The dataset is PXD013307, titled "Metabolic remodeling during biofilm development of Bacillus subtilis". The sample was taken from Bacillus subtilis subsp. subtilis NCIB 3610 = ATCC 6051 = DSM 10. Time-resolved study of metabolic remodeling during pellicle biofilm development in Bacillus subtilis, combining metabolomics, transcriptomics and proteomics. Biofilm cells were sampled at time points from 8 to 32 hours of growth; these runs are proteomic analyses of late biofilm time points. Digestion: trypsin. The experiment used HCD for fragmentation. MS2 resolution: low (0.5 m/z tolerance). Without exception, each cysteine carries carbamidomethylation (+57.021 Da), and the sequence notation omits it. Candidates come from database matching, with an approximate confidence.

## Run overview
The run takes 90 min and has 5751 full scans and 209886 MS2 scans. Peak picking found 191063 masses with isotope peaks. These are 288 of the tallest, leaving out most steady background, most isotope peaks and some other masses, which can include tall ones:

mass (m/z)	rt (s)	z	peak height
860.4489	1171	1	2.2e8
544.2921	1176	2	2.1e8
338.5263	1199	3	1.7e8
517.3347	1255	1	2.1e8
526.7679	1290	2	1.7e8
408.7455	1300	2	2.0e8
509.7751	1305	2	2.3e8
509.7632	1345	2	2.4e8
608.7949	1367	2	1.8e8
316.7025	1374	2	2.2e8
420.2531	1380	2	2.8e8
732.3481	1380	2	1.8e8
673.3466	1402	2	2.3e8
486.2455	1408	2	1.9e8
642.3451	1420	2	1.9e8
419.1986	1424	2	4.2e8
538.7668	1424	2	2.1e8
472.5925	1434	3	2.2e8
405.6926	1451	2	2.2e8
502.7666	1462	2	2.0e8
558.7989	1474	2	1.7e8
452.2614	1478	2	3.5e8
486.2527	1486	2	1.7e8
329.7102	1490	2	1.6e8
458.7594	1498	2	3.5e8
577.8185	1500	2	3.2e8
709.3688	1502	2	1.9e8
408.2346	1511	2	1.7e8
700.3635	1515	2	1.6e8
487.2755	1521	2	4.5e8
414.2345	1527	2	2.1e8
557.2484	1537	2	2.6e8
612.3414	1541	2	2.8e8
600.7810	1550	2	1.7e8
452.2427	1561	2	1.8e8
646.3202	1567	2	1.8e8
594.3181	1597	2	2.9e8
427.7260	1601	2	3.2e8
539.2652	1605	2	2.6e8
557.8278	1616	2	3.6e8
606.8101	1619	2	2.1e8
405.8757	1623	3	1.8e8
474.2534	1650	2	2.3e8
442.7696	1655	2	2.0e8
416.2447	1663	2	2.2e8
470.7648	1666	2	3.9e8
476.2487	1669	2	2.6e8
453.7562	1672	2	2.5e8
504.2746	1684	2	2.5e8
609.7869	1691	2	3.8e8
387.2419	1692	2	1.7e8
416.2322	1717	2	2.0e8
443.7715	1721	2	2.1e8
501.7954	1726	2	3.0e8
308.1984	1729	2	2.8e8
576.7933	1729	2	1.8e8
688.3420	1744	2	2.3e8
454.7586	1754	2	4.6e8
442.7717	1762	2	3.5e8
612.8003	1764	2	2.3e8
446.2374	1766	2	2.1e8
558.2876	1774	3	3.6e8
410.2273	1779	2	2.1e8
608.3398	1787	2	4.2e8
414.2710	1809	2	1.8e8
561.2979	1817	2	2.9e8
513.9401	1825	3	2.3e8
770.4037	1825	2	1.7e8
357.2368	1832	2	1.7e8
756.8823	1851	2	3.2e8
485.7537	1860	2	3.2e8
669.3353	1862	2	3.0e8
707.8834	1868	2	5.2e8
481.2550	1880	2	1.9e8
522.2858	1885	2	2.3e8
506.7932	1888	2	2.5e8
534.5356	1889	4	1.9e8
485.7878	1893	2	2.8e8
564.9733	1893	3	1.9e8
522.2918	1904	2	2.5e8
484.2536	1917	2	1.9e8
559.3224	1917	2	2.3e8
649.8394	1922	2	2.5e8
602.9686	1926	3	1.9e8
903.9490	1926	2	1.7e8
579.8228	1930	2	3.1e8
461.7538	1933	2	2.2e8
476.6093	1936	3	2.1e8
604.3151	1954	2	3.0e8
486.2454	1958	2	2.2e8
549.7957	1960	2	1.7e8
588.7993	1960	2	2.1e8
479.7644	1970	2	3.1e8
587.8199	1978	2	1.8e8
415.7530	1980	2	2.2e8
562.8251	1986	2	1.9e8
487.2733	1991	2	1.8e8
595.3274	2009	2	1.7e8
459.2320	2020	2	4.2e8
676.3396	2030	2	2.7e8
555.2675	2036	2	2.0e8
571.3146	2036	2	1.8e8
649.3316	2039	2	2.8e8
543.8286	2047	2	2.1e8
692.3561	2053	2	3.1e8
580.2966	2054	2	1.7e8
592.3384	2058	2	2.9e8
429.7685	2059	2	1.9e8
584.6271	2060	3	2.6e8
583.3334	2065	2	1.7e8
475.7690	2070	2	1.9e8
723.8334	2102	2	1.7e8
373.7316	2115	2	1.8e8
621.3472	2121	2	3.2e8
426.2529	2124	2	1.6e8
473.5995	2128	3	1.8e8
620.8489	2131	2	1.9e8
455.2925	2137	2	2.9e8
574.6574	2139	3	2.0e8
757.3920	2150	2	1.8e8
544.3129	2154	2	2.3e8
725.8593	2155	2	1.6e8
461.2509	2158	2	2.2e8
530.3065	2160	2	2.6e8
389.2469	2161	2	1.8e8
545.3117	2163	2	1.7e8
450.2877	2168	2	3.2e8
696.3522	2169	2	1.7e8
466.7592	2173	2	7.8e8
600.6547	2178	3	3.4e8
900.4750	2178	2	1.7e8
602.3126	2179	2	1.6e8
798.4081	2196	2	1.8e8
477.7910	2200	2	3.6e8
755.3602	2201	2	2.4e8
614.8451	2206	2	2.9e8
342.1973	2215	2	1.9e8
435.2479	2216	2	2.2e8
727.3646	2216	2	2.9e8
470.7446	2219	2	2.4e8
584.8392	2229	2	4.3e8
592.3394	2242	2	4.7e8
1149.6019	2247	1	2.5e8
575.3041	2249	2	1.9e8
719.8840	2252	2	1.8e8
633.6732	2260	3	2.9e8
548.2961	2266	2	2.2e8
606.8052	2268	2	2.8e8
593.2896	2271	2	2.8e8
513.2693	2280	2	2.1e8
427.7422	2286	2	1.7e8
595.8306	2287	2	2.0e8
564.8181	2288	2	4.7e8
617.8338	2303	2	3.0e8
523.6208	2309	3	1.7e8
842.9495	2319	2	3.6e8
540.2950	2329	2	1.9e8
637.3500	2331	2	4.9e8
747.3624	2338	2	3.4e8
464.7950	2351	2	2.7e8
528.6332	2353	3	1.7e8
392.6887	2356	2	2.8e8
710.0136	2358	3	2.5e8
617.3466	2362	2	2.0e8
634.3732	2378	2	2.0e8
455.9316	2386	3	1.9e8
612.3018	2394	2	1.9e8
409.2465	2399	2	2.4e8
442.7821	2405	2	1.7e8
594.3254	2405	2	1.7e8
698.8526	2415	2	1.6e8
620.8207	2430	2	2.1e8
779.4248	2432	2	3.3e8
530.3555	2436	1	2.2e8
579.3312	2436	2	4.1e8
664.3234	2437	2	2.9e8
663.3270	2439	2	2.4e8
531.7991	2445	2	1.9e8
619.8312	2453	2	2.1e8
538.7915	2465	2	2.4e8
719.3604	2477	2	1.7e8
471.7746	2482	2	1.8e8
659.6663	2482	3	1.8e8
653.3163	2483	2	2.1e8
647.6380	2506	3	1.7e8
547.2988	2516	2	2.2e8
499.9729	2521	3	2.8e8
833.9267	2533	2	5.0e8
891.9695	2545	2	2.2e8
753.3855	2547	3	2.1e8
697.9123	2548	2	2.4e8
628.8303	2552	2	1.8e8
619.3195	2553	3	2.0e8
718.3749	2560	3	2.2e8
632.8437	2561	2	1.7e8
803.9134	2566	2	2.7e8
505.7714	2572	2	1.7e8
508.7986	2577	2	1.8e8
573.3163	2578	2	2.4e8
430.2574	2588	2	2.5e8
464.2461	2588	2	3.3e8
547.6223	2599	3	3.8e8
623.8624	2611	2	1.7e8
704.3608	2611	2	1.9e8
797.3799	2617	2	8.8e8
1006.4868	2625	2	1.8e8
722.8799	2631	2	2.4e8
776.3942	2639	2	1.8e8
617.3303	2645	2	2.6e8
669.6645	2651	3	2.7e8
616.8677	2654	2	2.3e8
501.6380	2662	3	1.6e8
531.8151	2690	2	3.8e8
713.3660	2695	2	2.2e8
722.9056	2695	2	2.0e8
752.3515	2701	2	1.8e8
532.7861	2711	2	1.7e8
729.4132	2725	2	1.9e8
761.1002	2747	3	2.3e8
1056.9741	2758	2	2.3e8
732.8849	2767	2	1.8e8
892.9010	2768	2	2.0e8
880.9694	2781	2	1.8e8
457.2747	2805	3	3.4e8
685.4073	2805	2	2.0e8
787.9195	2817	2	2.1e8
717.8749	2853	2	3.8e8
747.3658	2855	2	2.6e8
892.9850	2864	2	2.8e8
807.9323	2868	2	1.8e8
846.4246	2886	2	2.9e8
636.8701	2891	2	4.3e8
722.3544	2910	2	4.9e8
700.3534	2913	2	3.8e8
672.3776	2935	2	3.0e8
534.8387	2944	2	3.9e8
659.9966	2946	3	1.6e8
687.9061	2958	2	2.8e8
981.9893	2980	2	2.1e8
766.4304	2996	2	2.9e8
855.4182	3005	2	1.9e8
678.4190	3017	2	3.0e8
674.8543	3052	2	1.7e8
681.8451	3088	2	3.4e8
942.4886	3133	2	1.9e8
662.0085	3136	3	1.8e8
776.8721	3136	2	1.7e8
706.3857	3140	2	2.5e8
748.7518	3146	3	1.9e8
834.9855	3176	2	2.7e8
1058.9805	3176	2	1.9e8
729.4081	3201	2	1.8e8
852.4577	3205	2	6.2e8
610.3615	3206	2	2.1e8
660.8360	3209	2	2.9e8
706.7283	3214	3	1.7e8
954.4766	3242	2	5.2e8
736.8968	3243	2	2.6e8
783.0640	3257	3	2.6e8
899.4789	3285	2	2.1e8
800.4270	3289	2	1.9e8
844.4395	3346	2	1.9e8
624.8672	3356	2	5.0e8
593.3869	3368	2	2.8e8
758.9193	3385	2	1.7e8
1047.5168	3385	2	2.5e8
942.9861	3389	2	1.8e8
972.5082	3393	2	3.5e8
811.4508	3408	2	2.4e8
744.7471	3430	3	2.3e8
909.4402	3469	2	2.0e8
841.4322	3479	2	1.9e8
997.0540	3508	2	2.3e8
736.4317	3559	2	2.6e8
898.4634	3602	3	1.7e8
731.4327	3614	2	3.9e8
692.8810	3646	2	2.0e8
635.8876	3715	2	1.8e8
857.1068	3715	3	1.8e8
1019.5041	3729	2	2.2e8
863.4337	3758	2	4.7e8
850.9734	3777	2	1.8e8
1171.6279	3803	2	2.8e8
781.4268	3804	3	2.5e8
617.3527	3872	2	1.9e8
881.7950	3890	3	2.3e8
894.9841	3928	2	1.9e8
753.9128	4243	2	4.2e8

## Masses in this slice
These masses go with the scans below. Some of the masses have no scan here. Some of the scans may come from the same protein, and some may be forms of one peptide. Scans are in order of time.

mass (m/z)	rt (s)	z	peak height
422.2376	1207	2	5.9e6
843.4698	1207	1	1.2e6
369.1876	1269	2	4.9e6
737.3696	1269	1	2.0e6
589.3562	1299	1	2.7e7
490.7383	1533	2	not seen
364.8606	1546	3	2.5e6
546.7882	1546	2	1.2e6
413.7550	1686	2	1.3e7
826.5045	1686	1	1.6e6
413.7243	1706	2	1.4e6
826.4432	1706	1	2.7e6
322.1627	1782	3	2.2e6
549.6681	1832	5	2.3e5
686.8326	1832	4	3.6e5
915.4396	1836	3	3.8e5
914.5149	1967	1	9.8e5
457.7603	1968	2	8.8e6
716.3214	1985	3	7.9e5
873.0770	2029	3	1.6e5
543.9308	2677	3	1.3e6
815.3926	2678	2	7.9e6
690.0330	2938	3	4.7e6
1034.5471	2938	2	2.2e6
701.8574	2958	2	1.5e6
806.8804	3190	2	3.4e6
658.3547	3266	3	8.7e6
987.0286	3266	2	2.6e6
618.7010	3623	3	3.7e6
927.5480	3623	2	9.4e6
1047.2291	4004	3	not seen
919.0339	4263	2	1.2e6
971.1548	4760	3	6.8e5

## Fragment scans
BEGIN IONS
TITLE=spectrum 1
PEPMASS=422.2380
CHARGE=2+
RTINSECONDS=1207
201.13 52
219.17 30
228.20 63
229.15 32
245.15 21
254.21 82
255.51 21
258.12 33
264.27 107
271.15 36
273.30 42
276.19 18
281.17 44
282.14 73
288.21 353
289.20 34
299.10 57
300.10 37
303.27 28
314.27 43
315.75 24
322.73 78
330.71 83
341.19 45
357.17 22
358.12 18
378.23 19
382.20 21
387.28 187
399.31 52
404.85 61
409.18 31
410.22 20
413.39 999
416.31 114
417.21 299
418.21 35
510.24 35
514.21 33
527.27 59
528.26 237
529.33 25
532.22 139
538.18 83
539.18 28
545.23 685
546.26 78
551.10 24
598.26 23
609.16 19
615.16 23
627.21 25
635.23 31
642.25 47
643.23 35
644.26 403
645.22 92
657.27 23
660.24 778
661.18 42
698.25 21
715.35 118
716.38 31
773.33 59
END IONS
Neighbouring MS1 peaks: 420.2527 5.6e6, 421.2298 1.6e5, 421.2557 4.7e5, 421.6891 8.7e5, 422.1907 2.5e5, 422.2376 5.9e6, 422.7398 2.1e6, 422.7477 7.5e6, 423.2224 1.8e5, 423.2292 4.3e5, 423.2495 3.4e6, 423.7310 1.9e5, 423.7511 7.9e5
Rank 1: QAVQELR (near certain, 98%)
Source protein: N5-carboxyaminoimidazole ribonucleotide synthase (purK, P12045)
Annotated peaks: parent-H2O(2+) = 413.39, y4 = 545.23, y5 = 644.26, y2 = 288.21, y3 = 417.21, y4-NH3 or a5 = 528.26, y6 = 715.35, y4-H2O(2+) = 264.27, y5 M+1 = 645.22, b5-H2O = 538.18, y4 M+1 = 546.26, b3-NH3 = 282.14, y4-H2O = 527.27, b3 = 299.10, b3-H2O = 281.17, y3 M+1 = 418.21, y6 M+1 = 716.38, b4-H2O = 409.18

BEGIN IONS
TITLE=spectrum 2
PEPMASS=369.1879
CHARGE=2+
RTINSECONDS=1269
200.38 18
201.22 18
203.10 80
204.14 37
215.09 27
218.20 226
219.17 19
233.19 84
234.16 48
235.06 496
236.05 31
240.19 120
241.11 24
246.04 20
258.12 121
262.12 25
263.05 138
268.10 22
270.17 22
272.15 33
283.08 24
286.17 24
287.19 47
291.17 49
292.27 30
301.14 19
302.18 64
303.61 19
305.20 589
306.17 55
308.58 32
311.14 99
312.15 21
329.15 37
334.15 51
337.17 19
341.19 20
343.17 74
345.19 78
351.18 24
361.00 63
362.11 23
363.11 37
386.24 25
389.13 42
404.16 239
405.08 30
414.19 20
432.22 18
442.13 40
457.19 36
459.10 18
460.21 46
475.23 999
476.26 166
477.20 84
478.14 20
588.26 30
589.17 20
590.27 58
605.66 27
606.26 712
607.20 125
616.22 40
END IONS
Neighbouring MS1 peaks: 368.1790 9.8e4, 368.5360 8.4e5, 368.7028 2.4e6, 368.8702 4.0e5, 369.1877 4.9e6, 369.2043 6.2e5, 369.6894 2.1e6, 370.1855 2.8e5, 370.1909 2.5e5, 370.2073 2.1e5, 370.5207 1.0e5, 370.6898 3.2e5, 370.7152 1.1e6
Rank 1: MMAVSAK (near certain, 99%)
Source protein: N5-carboxyaminoimidazole ribonucleotide synthase (purK, P12045)
Annotated peaks: y5 = 475.23, y6 = 606.26, y3 = 305.20, a2 = 235.06, y4 = 404.16, y2 = 218.20, y5 M+1 = 476.26, b2 = 263.05, y6 M+1 = 607.20, y4(2+) = 203.10, b3 = 334.15, y4 M+1 = 405.08, y6-H2O = 588.26, y4-H2O = 386.24

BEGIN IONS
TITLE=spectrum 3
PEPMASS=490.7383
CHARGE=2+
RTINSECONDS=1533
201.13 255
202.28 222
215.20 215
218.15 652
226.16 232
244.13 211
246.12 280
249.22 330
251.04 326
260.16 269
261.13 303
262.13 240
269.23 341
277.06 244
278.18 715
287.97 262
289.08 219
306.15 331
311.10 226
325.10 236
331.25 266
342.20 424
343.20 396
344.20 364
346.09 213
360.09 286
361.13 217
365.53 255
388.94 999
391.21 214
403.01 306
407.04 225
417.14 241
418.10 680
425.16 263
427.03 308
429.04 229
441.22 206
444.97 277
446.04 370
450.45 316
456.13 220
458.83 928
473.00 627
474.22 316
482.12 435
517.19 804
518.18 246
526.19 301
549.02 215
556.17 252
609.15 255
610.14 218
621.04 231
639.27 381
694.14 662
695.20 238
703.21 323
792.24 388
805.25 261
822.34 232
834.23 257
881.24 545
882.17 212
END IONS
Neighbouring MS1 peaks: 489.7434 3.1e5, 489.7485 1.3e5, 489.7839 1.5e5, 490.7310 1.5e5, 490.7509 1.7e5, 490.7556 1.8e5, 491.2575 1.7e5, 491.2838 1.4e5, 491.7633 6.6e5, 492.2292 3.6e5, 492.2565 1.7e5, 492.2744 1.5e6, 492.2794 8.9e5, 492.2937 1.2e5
Rank 1: M(+15.99)GHITFMK (near certain, 99%)
Source protein: N5-carboxyaminoimidazole ribonucleotide synthase (purK, P12045)
Annotated peaks: y6(2+) = 388.94, y2 = 278.18, parent-H2O(2+) = 482.12, b3 = 342.20, y5 = 639.27, b6 = 703.21, y4 = 526.19, y2-H2O = 260.16, y3 = 425.16, b7 = 834.23, b5 = 556.17

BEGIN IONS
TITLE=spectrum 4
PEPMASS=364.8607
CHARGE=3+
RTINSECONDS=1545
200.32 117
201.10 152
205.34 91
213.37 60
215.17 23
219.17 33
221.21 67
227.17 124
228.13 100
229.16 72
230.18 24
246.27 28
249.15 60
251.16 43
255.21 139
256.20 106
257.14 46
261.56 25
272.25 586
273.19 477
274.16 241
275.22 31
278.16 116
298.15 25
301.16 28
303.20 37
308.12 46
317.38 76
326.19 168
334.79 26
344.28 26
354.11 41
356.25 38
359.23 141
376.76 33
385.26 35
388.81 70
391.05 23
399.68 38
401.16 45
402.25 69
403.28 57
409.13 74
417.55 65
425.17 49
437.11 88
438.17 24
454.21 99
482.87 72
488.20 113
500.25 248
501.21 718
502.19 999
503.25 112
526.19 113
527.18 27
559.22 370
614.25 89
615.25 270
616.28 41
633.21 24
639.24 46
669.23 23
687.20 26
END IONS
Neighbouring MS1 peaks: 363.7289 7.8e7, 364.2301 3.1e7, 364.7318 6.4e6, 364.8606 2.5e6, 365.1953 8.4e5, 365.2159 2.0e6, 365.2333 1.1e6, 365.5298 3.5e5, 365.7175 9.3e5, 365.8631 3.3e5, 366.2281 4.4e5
Against scan 3, the neutral mass is about 112.10 Da heavier. Recurring here: that scan's y2, y3 and y4. Moved by the same mass: scan 3's b3 to 454.21 (b4 here).
Rank 1: KMGHITFMK (near certain, 99%)
Source protein: N5-carboxyaminoimidazole ribonucleotide synthase (purK, P12045)
Annotated peaks: parent-H2O(3+) = 359.23, y2 = 278.16, y4 = 526.19, b4 = 454.21, y3 = 425.17, y4 M+1 = 527.18

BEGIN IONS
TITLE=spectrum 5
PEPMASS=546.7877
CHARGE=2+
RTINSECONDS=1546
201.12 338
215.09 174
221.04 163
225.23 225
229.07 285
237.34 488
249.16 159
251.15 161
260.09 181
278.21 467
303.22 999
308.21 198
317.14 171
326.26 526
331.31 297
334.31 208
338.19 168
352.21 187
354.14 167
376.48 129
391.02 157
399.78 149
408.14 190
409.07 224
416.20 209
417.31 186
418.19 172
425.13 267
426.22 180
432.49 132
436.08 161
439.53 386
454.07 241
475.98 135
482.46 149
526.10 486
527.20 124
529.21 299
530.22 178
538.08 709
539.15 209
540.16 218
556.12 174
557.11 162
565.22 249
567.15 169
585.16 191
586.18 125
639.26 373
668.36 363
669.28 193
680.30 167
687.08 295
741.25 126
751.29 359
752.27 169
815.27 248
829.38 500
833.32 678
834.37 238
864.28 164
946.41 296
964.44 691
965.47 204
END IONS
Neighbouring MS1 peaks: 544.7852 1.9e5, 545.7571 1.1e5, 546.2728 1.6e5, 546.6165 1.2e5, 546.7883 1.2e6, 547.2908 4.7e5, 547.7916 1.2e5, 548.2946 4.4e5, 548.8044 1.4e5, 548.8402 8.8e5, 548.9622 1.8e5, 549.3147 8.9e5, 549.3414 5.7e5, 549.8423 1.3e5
The same neutral mass as scan 4, in a different charge state and at about the same time. Recurring here: scan 4's b4, y2, y3 and y4.
Rank 1: KMGHITFMK (near certain, 99%)
Source protein: N5-carboxyaminoimidazole ribonucleotide synthase (purK, P12045)
Annotated peaks: parent-H2O(2+) = 538.08, y8 = 964.44, y7 = 833.32, y4 = 526.10, y2 = 278.21, y5 = 639.26, b6 = 668.36, b8 = 946.41, y3 = 425.13, b7 = 815.27, b4 = 454.07, y7 M+1 = 834.37, y8 M+1 = 965.47, b6 M+1 = 669.28, b2 = 260.09, b3 = 317.14, b5 = 567.15, b4-H2O = 436.08, y4 M+1 = 527.20

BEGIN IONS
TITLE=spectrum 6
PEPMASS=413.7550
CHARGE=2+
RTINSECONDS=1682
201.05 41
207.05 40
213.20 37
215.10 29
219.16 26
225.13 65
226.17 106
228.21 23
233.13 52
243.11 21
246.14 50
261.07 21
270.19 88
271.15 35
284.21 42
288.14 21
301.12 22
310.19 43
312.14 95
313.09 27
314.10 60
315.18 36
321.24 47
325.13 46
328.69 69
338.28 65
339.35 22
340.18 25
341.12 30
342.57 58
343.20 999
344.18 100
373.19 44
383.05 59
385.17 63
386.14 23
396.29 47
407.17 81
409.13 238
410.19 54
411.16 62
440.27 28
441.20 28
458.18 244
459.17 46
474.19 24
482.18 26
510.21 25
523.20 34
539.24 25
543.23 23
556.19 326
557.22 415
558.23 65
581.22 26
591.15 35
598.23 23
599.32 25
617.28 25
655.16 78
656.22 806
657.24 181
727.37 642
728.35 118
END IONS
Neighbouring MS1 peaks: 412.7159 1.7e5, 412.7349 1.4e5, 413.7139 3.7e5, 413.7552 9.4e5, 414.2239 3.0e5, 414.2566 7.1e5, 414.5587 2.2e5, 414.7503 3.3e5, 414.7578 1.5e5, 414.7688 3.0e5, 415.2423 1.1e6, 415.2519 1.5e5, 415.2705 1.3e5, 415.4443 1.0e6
Rank 1: VAVVDPVK (near certain, 99%)
Source protein: N5-carboxyaminoimidazole ribonucleotide synthase (purK, P12045)
Annotated peaks: y3 = 343.20, y6 = 656.22, y7 = 727.37, y5 = 557.22, y4 = 458.18, y6 M+1 = 657.24, y7 M+1 = 728.35, b3 = 270.19, y5 M+1 = 558.23, y2 = 246.14, y4 M+1 = 459.17, y3-H2O = 325.13, b6 = 581.22, y5-H2O = 539.24

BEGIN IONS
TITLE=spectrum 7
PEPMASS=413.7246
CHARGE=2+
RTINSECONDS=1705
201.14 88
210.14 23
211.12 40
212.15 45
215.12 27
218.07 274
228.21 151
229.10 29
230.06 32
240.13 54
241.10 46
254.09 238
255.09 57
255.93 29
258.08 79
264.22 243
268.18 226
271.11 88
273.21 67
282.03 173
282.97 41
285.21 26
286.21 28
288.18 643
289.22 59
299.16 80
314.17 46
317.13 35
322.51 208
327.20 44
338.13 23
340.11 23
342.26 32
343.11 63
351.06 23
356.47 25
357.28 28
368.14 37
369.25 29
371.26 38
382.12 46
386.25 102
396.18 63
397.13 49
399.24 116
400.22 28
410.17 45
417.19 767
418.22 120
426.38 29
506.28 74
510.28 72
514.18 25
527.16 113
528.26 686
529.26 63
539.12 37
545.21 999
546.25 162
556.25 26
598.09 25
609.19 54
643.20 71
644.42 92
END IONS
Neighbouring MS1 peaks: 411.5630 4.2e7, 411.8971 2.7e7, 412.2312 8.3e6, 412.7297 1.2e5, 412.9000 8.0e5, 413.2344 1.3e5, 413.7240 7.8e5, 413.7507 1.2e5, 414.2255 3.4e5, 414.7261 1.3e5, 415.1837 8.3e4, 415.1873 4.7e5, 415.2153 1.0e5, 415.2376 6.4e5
Against scan 1, the neutral mass is about 17.03 Da lighter. Shared peaks include scan 1's y2, y3, y4 and y5. Moved by the same mass: scan 1's b3 to 282.03.
Rank 1: (-17.03)-QAVQELR (near certain, 98%)
Source protein: N5-carboxyaminoimidazole ribonucleotide synthase (purK, P12045)
Annotated peaks: y4 = 545.21, y3 = 417.19, y4-NH3 = 528.26, y2 = 288.18, y4-H2O(2+) or b3-H2O = 264.22, a3 = 254.09, b3 = 282.03, y4 M+1 = 546.25, y3 M+1 = 418.22, y3-H2O = 399.24, y5 = 644.42, y2-NH3 = 271.11, y4-NH3 M+1 = 529.26, b4 = 410.17, b5 = 539.12

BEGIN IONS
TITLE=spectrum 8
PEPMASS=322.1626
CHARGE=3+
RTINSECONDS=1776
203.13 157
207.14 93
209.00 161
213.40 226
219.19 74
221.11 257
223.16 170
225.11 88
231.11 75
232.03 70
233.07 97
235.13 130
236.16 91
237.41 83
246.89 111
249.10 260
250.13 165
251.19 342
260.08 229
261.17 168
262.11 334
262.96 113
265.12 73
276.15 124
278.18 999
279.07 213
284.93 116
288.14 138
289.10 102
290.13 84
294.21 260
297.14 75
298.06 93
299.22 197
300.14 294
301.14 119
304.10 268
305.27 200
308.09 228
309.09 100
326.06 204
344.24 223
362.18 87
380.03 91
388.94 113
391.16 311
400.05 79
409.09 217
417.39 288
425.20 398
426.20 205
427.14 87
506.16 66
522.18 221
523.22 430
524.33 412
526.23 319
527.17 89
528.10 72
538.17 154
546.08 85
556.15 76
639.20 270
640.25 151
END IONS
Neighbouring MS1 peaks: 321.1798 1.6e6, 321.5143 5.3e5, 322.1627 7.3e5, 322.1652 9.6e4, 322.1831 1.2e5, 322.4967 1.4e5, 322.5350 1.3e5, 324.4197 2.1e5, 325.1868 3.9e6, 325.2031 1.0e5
Compared with scan 3, the neutral mass is about 16.00 Da lighter. Shared peaks include scan 3's y2, y3, y4 and y6(2+). Shifted by that mass: that scan's b3 to 326.06.
Rank 1: MGHITFMK (near certain, 99%)
Source protein: N5-carboxyaminoimidazole ribonucleotide synthase (purK, P12045)
Annotated peaks: y2 = 278.18, y3 = 425.20, y4 = 526.23, y7(2+) = 417.39, b3-H2O = 308.09, b6(2+) = 344.24, b3 = 326.06, y6(2+) = 388.94, a3 = 298.06, y4 M+1 = 527.17

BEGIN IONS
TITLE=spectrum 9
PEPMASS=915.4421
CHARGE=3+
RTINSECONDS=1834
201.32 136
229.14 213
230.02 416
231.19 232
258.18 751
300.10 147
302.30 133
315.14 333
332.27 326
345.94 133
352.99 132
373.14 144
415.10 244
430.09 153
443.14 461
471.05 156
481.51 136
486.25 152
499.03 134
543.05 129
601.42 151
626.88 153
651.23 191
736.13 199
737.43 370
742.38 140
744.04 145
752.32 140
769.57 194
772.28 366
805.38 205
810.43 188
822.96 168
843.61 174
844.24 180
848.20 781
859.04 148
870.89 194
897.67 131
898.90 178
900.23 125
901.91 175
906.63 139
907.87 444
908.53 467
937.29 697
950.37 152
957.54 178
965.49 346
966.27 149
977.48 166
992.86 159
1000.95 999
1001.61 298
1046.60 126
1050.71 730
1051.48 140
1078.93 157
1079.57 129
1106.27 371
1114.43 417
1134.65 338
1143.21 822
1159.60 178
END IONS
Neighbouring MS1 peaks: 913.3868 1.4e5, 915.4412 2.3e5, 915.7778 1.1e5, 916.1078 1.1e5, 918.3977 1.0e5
Rank 1: DSPCGQVADVEITAHYNDREAIRK (very likely, 90%)
Source protein: N5-carboxyaminoimidazole ribonucleotide synthase (purK, P12045)
Annotated peaks: y17(2+) = 1000.95, y20(2+) = 1143.21, y22(3+) = 848.20, y18(2+) = 1050.71, y15(2+) = 907.87, y19(2+) = 1114.43, y12(2+) = 737.43, y6 = 772.28, y16(2+) = 965.49, y8 = 1001.61, b3 = 300.10

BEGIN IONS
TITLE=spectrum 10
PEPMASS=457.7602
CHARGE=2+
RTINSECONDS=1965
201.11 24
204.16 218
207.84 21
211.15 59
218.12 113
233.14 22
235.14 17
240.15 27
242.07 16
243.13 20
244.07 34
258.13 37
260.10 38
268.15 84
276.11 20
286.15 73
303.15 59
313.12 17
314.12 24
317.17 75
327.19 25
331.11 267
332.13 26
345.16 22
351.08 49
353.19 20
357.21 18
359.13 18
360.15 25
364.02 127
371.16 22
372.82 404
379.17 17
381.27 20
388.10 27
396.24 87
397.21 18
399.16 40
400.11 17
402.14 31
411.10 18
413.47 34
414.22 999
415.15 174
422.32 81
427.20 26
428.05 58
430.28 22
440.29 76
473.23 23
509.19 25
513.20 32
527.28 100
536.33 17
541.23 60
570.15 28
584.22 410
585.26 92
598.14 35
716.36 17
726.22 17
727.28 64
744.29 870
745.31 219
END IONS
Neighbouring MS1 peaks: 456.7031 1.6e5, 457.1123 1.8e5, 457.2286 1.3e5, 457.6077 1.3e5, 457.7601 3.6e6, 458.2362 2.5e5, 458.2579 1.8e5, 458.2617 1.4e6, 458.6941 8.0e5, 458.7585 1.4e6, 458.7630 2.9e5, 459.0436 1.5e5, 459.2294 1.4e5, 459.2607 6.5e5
Rank 1: AVCGLPLGK (near certain, 99%)
Source protein: N5-carboxyaminoimidazole ribonucleotide synthase (purK, P12045)
Annotated peaks: y4 = 414.22, y7 = 744.29, y6 = 584.22, y7(2+) = 372.82, b3 = 331.11, y7 M+1 = 745.31, y2 = 204.16, y4 M+1 = 415.15, y5 = 527.28, y6 M+1 = 585.26, y4-H2O = 396.24, y8(2+) = 422.32, y3 = 317.17, a3 = 303.15, b4 = 388.10, a4 = 360.15, a5 = 473.23

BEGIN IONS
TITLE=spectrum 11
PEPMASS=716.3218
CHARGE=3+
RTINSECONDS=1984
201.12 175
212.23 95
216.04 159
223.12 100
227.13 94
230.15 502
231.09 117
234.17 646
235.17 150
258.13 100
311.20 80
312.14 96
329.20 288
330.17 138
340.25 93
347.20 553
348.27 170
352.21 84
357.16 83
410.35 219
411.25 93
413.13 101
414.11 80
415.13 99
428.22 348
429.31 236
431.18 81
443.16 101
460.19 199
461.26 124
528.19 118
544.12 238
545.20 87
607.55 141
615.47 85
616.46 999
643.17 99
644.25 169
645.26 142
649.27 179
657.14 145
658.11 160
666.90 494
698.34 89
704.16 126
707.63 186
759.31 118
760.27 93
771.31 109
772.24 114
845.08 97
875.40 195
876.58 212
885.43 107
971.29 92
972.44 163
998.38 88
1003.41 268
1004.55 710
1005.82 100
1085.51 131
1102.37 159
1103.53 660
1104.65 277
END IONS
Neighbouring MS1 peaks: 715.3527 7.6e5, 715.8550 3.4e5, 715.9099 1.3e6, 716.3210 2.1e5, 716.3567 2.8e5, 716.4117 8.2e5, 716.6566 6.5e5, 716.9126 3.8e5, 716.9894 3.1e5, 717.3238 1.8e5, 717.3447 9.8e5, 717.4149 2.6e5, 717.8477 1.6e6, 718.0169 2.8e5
Rank 1: DSPCGQVADVEITAHYNDR (very likely, 90%)
Source protein: N5-carboxyaminoimidazole ribonucleotide synthase (purK, P12045)
Annotated peaks: y11(2+) = 666.90, y7 = 876.58, b4 = 460.19, y5 = 704.16

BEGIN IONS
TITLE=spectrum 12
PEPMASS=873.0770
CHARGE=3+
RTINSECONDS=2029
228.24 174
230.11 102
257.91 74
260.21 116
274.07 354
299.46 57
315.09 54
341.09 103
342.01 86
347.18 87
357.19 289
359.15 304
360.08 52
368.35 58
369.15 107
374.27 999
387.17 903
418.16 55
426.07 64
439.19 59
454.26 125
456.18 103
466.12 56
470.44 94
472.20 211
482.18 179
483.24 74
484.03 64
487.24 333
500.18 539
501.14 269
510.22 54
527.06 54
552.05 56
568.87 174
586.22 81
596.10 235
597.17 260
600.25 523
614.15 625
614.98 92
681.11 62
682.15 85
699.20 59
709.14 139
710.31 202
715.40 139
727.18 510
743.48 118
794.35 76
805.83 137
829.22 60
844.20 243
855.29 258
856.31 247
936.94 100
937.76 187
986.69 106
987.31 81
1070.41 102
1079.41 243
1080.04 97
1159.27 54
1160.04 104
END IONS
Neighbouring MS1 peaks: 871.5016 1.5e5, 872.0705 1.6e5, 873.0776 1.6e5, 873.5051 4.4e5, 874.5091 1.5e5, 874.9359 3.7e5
Rank 1: DSPCGQVADVEITAHYNDREAIR isolated at M+1 (toss-up, 60%)
Source protein: N5-carboxyaminoimidazole ribonucleotide synthase (purK, P12045), if the peptide is right
Annotated peaks: b7-NH3 = 727.18, y12(3+) = 487.24, y3 = 359.15, y19(2+) = 1079.41, y14(2+) = 844.20, y17(2+) = 986.69, y16(2+) = 936.94, b18(2+) = 987.31, y13(2+) = 794.35, y20(2+) = 1159.27, y3 M+1 = 360.08

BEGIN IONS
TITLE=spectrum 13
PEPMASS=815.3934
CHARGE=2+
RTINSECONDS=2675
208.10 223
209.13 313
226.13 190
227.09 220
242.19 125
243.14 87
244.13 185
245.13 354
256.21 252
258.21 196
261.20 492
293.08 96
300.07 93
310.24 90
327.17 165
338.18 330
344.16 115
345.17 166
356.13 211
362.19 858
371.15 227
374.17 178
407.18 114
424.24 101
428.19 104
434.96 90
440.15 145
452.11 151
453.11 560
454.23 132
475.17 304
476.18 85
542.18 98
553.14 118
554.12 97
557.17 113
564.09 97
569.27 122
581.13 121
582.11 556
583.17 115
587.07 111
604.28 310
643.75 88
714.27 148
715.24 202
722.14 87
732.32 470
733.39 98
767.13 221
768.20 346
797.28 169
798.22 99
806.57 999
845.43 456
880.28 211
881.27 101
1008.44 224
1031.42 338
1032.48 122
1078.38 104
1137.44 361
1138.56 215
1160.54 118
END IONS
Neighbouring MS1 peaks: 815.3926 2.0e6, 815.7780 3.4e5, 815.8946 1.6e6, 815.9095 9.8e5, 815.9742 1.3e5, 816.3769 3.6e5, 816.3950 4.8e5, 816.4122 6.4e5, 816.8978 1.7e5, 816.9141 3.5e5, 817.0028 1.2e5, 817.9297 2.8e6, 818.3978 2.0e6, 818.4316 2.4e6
Rank 1: QPEDEWIQEITNK (near certain, 99%)
Source protein: N5-carboxyaminoimidazole ribonucleotide synthase (purK, P12045)
Annotated peaks: parent-H2O(2+) = 806.57, y3 = 362.19, b4-NH3 = 453.11, b5-NH3 = 582.11, y2 = 261.20, y6 = 732.32, y7 = 845.43, b9-H2O = 1137.44, b6-NH3 = 768.20, y8 = 1031.42, b3-NH3 = 338.18, b2-NH3 = 209.13, y5 = 604.28, y4 = 475.17, b8-H2O = 1008.44, b2-H2O = 208.10, b9-H2O M+1 = 1138.56, b7-H2O = 880.28, b2 = 226.13, y2-NH3 = 244.13, y3-NH3 = 345.17, a3 = 327.17, b4-H2O = 452.11, b4-NH3 M+1 = 454.23, y8 M+1 = 1032.48, b5-H2O = 581.13, y9 = 1160.54, y3-H2O = 344.16, b5-NH3 M+1 = 583.17, y6 M+1 = 733.39, y4 M+1 = 476.18

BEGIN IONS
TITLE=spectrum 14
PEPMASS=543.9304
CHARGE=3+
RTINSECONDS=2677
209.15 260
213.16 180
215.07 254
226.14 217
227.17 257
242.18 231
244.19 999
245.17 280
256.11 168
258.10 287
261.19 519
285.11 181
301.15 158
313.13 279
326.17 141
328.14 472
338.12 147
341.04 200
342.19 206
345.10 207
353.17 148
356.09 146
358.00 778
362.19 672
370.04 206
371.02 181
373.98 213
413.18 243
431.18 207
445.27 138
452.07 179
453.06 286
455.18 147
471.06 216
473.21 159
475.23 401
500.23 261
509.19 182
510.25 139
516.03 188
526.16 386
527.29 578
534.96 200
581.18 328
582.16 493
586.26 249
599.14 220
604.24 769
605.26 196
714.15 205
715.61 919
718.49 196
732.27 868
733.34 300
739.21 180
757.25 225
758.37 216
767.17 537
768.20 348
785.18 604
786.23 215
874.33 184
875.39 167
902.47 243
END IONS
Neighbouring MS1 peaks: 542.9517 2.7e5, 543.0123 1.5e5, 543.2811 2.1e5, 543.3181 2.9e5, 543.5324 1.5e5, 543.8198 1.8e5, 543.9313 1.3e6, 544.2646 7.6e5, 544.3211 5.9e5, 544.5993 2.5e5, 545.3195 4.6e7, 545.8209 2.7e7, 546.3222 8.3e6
The same neutral mass as scan 13, in a different charge state and at about the same time. The peaks in common include that scan's b2, y2, y3, y4, y5 and y6.
Rank 1: QPEDEWIQEITNK (near certain, 99%)
Source protein: N5-carboxyaminoimidazole ribonucleotide synthase (purK, P12045)
Annotated peaks: y6 = 732.27, y5 = 604.24, y3 = 362.19, b6 = 785.18, y2 = 261.19, y4 = 475.23, y9(2+) or b5-H2O = 581.18, y6 M+1 = 733.34, b4-NH3 = 453.06, y5-H2O = 586.26, b5 = 599.14, b2 = 226.14, b6 M+1 = 786.23, y3-NH3 = 345.10, y5 M+1 = 605.26, b4-H2O = 452.07, b3-NH3 = 338.12

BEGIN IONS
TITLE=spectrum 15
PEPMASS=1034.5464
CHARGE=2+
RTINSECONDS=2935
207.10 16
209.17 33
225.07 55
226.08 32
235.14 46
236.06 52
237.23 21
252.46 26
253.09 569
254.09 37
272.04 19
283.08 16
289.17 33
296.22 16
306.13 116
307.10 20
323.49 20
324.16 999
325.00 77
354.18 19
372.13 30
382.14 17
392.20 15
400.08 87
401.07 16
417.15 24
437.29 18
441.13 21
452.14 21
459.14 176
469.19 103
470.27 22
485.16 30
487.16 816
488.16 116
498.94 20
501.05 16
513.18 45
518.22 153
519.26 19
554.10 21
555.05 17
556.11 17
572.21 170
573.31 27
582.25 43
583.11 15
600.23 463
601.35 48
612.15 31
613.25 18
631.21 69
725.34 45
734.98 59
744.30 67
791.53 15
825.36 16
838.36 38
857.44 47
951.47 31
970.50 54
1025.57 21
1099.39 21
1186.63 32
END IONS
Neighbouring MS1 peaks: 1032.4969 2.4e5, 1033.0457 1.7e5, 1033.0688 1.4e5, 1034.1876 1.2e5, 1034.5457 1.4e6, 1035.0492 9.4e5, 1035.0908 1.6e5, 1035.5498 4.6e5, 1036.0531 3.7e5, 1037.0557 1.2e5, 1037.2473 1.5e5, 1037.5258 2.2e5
Rank 1: DHAYLPQGSELLLITQNR (near certain, 99%)
Source protein: N5-carboxyaminoimidazole ribonucleotide synthase (purK, P12045)
Annotated peaks: b3 = 324.16, b4 = 487.16, b2 = 253.09, b5 = 600.23, a4 = 459.14, a5 = 572.21, y4 = 518.22, b4 M+1 = 488.16, b3-H2O = 306.13, b4-H2O = 469.19, y3-NH3 = 400.08, y5 = 631.21, y6 = 744.30, y13(2+) = 734.98, a2 = 225.07, y8 = 970.50, b2-NH3 = 236.06, b5 M+1 = 601.35, y7 = 857.44, b2-H2O = 235.14, b5-H2O = 582.25, y2 = 289.17, y10 = 1186.63, b9-H2O = 951.47, y3 = 417.15, b4-H2O M+1 = 470.27, parent-H2O(2+) = 1025.57, y4 M+1 = 519.26, y3-NH3 M+1 = 401.07, b7 = 825.36, b5-H2O M+1 = 583.11

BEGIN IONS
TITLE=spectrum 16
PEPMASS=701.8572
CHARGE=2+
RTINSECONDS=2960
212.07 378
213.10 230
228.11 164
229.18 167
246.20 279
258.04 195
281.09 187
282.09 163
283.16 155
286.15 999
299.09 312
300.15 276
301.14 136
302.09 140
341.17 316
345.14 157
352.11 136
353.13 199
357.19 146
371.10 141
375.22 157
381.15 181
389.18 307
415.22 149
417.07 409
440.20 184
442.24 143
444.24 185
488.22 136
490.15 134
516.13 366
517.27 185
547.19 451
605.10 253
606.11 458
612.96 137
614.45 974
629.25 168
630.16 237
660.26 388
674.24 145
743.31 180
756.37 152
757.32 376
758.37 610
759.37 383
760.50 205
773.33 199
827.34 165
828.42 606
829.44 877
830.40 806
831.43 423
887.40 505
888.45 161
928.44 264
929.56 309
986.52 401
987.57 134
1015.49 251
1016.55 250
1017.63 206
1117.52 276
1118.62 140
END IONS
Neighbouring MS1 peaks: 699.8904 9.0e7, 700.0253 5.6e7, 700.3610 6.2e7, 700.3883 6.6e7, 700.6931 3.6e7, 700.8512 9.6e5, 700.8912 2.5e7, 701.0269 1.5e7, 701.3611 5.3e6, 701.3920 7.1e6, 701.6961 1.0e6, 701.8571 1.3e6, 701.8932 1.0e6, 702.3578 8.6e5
Rank 1: PGMMVNLLGDEVK (near certain, 99%)
Source protein: N5-carboxyaminoimidazole ribonucleotide synthase (purK, P12045)
Annotated peaks: b3 = 286.15, y8 = 887.40, y5 = 547.19, b4 = 417.07, y9 = 986.52, y6 = 660.26, b5 = 516.13, y2 = 246.20, y10 = 1117.52, b6 = 630.16, y7 = 773.33, a3 = 258.04, y8(2+) = 444.24, b7 = 743.31, y2-H2O = 228.11, y8 M+1 = 888.45, y3 = 375.22, y7-NH3 = 756.37, y10 M+1 = 1118.62, a5 = 488.22, y4 = 490.15, y9 M+1 = 987.57

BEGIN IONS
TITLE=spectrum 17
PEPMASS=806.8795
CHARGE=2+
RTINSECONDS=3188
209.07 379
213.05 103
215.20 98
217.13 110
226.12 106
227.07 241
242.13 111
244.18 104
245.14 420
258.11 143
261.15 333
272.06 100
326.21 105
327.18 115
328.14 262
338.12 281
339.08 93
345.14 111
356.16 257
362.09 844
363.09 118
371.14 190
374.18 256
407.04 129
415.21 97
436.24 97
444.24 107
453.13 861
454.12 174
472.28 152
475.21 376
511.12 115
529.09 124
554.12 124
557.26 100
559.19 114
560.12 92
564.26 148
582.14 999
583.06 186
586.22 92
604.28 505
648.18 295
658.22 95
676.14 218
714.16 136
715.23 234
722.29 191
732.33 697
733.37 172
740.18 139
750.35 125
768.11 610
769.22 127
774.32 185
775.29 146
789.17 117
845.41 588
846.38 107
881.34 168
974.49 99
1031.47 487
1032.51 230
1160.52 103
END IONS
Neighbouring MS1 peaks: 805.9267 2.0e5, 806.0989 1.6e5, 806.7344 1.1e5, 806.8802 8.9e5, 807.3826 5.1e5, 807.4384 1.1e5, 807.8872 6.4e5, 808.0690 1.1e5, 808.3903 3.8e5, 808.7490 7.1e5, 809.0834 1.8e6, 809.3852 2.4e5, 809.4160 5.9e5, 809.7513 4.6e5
Compared with scan 14, this peptide measures about 17.02 Da lighter. Recurring here: that scan's y2, y3, y4, y5 and y6. Shifted by that mass: that scan's b2 to 209.07, b5 to 582.14, b6 to 768.11.
Rank 1: (-17.03)-QPEDEWIQEITNK (near certain, 99%)
Source protein: N5-carboxyaminoimidazole ribonucleotide synthase (purK, P12045)
Annotated peaks: b5 = 582.14, b4 = 453.13, y3 = 362.09, y6 = 732.33, b6 = 768.11, y7 = 845.41, y5 = 604.28, y8 = 1031.47, b2 = 209.07, y4 = 475.21, y2 = 261.15, b3 = 338.12, y8 M+1 = 1032.51, b5 M+1 = 583.06, b4 M+1 = 454.12, y6 M+1 = 733.37, b7 = 881.34, a6 = 740.18, b6 M+1 = 769.22, a5 = 554.12, y3 M+1 = 363.09, y3-NH3 = 345.14, y7 M+1 = 846.38, y9 = 1160.52, y5-H2O = 586.22

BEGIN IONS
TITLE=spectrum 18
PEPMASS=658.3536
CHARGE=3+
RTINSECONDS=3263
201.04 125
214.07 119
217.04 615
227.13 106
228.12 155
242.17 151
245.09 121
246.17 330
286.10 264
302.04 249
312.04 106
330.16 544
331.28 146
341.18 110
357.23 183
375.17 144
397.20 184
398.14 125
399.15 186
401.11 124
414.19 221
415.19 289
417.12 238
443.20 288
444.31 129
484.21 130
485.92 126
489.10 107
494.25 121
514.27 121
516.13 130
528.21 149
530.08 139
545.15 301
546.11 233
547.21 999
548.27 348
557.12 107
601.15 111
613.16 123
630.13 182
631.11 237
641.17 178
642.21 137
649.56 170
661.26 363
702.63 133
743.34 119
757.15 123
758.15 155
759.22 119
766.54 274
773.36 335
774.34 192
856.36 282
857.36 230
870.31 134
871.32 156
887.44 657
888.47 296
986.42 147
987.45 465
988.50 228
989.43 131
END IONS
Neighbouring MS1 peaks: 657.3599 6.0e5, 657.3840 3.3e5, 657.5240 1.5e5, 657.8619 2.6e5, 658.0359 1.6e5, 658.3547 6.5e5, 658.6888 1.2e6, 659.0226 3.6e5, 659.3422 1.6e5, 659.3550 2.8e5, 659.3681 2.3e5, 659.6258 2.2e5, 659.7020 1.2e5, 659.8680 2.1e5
Against scan 16, this peptide measures about 570.34 Da heavier. Shared peaks include scan 16's y2, y3, y5, y7, y8 and y9. Moved by the same mass: that scan's b3 to 856.36 (b8 here), b4 to 987.45 (b9 here).
Rank 1: TDLLKPGMMVNLLGDEVK (near certain, 99%)
Source protein: N5-carboxyaminoimidazole ribonucleotide synthase (purK, P12045)
Annotated peaks: y5 = 547.21, y8 = 887.44, b2 = 217.04, b3 = 330.16, b9 = 987.45, y5 M+1 = 548.27, y7 = 773.36, y2 = 246.17, y8 M+1 = 888.47, a4 = 415.19, b4 = 443.20, b8 = 856.36, b5(2+) = 286.10, b9 M+1 = 988.50, y7 M+1 = 774.34, y2-H2O = 228.12, y9 = 986.42, y3 = 375.17, b9(2+) or y9(2+) = 494.25

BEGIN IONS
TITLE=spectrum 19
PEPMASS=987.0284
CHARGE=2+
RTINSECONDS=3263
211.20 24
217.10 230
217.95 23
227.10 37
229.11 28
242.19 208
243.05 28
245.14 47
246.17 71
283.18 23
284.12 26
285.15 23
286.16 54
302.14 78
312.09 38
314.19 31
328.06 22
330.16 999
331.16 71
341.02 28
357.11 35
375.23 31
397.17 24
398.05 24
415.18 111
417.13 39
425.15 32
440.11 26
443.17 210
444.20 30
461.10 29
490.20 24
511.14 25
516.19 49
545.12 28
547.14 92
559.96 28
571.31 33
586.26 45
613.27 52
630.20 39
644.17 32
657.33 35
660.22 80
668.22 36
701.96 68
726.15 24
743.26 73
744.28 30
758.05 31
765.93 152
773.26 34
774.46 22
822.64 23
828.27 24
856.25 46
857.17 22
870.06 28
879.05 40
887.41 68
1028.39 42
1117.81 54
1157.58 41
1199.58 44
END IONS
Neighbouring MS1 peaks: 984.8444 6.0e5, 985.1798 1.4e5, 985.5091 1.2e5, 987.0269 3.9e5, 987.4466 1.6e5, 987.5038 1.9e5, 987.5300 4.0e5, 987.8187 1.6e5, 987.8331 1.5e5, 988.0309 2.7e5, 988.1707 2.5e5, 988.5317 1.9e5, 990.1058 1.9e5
The same neutral mass as scan 18, at another charge and at about the same time. The peaks in common include scan 18's b3, b4, b8, y2, y3, y5, y7 and y8.
Rank 1: TDLLKPGMMVNLLGDEVK (near certain, 99%)
Source protein: N5-carboxyaminoimidazole ribonucleotide synthase (purK, P12045)
Annotated peaks: b3 = 330.16, b2 = 217.10, b4 = 443.17, y14(2+) = 765.93, a4 = 415.18, y5 = 547.14, y6 = 660.22, a3 = 302.14, y2 = 246.17, y8 = 887.41, b8 = 856.25, b3-H2O = 312.09, b6 = 668.22, y3-H2O = 357.11, y7 = 773.26, b5 = 571.31, b4-H2O = 425.15, y3 = 375.23, b4 M+1 = 444.20, y2-NH3 = 229.11, y4 = 490.20, y7 M+1 = 774.46, b8 M+1 = 857.17

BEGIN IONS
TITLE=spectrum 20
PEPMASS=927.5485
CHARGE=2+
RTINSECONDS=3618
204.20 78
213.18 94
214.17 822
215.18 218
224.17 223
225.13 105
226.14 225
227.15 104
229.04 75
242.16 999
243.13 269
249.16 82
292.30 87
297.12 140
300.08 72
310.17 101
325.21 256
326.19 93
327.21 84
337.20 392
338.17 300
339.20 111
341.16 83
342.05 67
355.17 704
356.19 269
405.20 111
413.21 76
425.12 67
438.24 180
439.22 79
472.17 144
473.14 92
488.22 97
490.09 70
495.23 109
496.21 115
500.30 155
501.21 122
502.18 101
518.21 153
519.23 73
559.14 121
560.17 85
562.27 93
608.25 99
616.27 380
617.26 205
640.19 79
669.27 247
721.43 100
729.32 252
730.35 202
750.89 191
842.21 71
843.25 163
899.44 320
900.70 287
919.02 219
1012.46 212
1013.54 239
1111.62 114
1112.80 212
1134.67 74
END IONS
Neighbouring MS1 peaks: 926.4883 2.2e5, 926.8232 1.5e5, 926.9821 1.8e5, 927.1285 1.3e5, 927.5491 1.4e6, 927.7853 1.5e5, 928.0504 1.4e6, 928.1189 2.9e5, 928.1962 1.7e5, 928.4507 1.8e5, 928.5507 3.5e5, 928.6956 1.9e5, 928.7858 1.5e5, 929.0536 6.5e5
Rank 1: QIIYPGAVIGIIGGGQLGK (near certain, 99%)
Source protein: N5-carboxyaminoimidazole ribonucleotide synthase (purK, P12045)
Annotated peaks: b2 = 242.16, a2 = 214.17, b3 = 355.17, b3-H2O = 337.20, y7 = 616.27, y10 = 899.44, y8 = 729.32, b10 or y11 = 1012.46, y7 M+1 = 617.26, b4-H2O = 500.30, b4 = 518.21, y6 = 559.14, y12 = 1111.62, y5 = 502.18, y2 = 204.20, y3-NH3 = 300.08, a4 = 490.09

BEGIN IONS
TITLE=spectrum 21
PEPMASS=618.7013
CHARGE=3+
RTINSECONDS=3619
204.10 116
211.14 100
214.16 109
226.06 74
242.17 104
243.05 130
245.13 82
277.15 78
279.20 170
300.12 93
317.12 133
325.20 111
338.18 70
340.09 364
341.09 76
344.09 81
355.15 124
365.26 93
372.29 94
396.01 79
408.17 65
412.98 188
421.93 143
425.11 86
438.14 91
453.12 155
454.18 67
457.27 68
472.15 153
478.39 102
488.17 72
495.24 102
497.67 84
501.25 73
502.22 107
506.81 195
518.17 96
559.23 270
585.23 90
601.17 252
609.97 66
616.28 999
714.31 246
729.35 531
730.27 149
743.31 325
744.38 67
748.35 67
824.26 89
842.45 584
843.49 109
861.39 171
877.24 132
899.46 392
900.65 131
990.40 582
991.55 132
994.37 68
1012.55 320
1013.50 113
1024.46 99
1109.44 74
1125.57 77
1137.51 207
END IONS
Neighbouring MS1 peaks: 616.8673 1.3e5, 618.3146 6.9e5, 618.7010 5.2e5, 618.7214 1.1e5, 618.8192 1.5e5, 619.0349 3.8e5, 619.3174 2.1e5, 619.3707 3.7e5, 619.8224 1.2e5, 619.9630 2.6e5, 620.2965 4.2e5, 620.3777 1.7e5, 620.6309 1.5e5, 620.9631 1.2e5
Same neutral mass as scan 20, at another charge and at about the same time. Shared peaks include scan 20's b3, b4, y2, y5, y6, y7, y8 and y10.
Rank 1: QIIYPGAVIGIIGGGQLGK (near certain, 99%)
Source protein: N5-carboxyaminoimidazole ribonucleotide synthase (purK, P12045)
Annotated peaks: y7 = 616.28, y9 or b8 = 842.45, y8 = 729.35, y10 = 899.46, b7 = 743.31, y11 or b10 = 1012.55, y6 = 559.23, y11(2+) or b10(2+) = 506.81, y8 M+1 = 730.27, y9(2+) = 421.93, y3 = 317.12, y10 M+1 = 900.65, b3 = 355.15, y2 = 204.10, y5 = 502.22, b2 = 242.17, b9(2+) = 478.39, b4 = 518.17, y8(2+) = 365.26, y3-NH3 = 300.12, b11 = 1125.57, b4-NH3 = 501.25, b3-NH3 = 338.18, b7 M+1 = 744.38

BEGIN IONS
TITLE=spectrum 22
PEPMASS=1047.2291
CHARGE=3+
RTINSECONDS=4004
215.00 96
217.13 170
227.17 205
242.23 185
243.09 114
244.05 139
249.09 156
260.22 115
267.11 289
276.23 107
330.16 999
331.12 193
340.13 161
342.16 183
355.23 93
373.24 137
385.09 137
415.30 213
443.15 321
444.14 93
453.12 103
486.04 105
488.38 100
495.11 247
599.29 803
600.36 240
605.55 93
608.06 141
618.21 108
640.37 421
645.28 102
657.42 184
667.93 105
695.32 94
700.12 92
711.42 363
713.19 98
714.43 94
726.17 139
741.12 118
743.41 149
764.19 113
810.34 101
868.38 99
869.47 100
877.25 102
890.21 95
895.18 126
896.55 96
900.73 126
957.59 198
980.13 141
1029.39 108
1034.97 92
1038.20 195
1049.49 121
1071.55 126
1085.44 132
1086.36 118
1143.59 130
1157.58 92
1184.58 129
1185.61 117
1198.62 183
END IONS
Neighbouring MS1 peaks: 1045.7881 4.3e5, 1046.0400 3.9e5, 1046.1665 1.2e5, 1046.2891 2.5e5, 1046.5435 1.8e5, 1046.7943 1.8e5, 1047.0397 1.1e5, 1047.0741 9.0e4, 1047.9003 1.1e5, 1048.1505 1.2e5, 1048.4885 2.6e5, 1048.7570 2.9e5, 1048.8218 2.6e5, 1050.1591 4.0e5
Rank 1: TDLLKPGMMVNLLGDEVKLVEEDPELLK isolated at M+1 (very likely, 85%)
Source protein: N5-carboxyaminoimidazole ribonucleotide synthase (purK, P12045)
Annotated peaks: b3 = 330.16, y5 = 599.29, a6 = 640.37, b4 = 443.15, y5 M+1 = 600.36, y2-H2O = 242.23, b2 = 217.13, y3 = 373.24, y10 = 1184.58, y9 = 1071.55, y10 M+1 = 1185.61, y2 = 260.22, b4 M+1 = 444.14, y3-H2O = 355.23

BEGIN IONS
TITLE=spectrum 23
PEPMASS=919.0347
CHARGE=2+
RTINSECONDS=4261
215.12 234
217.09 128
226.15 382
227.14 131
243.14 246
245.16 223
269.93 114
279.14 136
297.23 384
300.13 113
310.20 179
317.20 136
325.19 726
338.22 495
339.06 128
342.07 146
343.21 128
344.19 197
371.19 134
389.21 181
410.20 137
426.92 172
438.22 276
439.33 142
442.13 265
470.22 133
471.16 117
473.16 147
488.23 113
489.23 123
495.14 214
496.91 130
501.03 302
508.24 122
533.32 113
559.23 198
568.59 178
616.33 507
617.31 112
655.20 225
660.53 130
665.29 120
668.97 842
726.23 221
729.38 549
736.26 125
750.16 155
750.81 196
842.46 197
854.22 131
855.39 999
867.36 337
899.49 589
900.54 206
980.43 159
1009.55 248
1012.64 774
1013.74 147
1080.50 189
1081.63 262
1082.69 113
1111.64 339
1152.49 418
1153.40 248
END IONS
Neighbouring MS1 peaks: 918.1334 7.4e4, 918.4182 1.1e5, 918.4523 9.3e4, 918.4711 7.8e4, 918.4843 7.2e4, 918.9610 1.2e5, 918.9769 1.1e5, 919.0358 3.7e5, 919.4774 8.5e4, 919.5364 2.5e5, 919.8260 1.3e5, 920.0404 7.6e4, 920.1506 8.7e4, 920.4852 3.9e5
Relative to scan 21, this peptide measures about 17.03 Da lighter. The peaks in common include scan 21's y3, y6, y7, y8 and y10. Moved by the same mass: that scan's b3 to 338.22, b4 to 501.03, b7 to 726.23.
Rank 1: (-17.03)-QIIYPGAVIGIIGGGQLGK (near certain, 99%)
Source protein: N5-carboxyaminoimidazole ribonucleotide synthase (purK, P12045)
Annotated peaks: y15(2+) = 668.97, y11 = 1012.64, y10 = 899.49, y8 = 729.38, y7 = 616.33, b3 = 338.22, y12 = 1111.64, b4 = 501.03, b6 = 655.20, b7 = 726.23, y10 M+1 = 900.54, y6 = 559.23, y9 = 842.46, a3 = 310.20, a4 = 473.16, y11 M+1 = 1013.74, y3 = 317.20, y3-NH3 = 300.13, y7 M+1 = 617.31

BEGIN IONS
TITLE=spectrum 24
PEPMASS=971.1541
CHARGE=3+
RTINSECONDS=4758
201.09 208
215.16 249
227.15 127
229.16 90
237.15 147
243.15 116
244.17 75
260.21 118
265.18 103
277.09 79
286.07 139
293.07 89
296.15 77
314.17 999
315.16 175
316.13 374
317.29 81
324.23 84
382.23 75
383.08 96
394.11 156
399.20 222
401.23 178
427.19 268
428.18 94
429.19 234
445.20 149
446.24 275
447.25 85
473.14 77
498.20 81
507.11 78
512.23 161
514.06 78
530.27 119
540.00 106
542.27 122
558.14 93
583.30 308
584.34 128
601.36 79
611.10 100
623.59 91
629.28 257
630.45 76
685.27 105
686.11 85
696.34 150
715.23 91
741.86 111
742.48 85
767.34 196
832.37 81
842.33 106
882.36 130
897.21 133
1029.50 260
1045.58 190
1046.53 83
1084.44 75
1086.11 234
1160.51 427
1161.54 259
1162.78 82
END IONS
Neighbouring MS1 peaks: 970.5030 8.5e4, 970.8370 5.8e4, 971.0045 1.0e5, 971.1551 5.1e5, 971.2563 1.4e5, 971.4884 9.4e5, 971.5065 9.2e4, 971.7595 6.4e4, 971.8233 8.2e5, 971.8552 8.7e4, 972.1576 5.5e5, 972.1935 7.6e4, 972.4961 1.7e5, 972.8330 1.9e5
Rank 1: LAEISDIITYEFENIDYDALHWLK (near certain, 99%)
Source protein: N5-carboxyaminoimidazole ribonucleotide synthase (purK, P12045)
Annotated peaks: b3 = 314.17, y9 = 1160.51, y4 = 583.30, y3 = 446.24, b4 = 427.19, y9 M+1 = 1161.54, b6 = 629.28, y3-NH3 = 429.19, a4 = 399.20, y6 = 767.34, y8 = 1045.58, y5 = 696.34, a3 = 286.07, y14(2+) = 897.21, y7 = 882.36, y4 M+1 = 584.34, y2 = 260.21, y2-NH3 = 243.15, y3 M+1 = 447.25, b7 = 742.48, y8 M+1 = 1046.53, y13(2+) = 832.37, a6 = 601.36, b3-H2O = 296.15, b6 M+1 = 630.45

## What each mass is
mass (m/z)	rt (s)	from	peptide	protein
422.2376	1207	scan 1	QAVQELR	purK
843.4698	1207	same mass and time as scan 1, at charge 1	QAVQELR	purK
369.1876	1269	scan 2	MMAVSAK	purK
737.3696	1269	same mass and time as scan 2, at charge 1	MMAVSAK	purK
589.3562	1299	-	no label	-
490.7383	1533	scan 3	M(+15.99)GHITFMK	purK
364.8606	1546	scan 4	KMGHITFMK	purK
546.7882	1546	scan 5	KMGHITFMK	purK
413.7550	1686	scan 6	VAVVDPVK	purK
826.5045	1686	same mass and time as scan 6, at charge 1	VAVVDPVK	purK
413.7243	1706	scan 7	(-17.03)-QAVQELR	purK
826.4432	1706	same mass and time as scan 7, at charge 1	(-17.03)-QAVQELR	purK
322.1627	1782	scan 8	MGHITFMK	purK
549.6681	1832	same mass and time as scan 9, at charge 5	DSPCGQVADVEITAHYNDREAIRK	purK
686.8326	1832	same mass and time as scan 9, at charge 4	DSPCGQVADVEITAHYNDREAIRK	purK
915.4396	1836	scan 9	DSPCGQVADVEITAHYNDREAIRK	purK
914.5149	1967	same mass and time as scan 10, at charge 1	AVCGLPLGK	purK
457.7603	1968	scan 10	AVCGLPLGK	purK
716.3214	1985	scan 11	DSPCGQVADVEITAHYNDR	purK
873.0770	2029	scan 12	DSPCGQVADVEITAHYNDREAIR isolated at M+1 (uncertain)	purK, if the peptide is right
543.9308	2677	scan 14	QPEDEWIQEITNK	purK
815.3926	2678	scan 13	QPEDEWIQEITNK	purK
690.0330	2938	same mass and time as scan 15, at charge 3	DHAYLPQGSELLLITQNR	purK
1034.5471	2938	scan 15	DHAYLPQGSELLLITQNR	purK
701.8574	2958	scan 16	PGMMVNLLGDEVK	purK
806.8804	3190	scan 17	(-17.03)-QPEDEWIQEITNK	purK
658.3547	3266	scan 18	TDLLKPGMMVNLLGDEVK	purK
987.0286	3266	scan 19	TDLLKPGMMVNLLGDEVK	purK
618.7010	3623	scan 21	QIIYPGAVIGIIGGGQLGK	purK
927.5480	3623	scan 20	QIIYPGAVIGIIGGGQLGK	purK
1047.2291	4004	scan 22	TDLLKPGMMVNLLGDEVKLVEEDPELLK isolated at M+1	purK
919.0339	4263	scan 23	(-17.03)-QIIYPGAVIGIIGGGQLGK	purK
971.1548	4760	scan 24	LAEISDIITYEFENIDYDALHWLK	purK

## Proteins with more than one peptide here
- Scans 1, 2, 3, 4, 5, 6, 7, 8, 9, 10, 11, 13, 14, 15, 16, 17, 18, 19, 20, 21, 22, 23 and 24: 15 peptides of N5-carboxyaminoimidazole ribonucleotide synthase (purK, P12045). These scans cover residues 4-29, 35-108, 136-142, 296-332 and 349-370 of its 380 residues. Scan 12 may belong here too.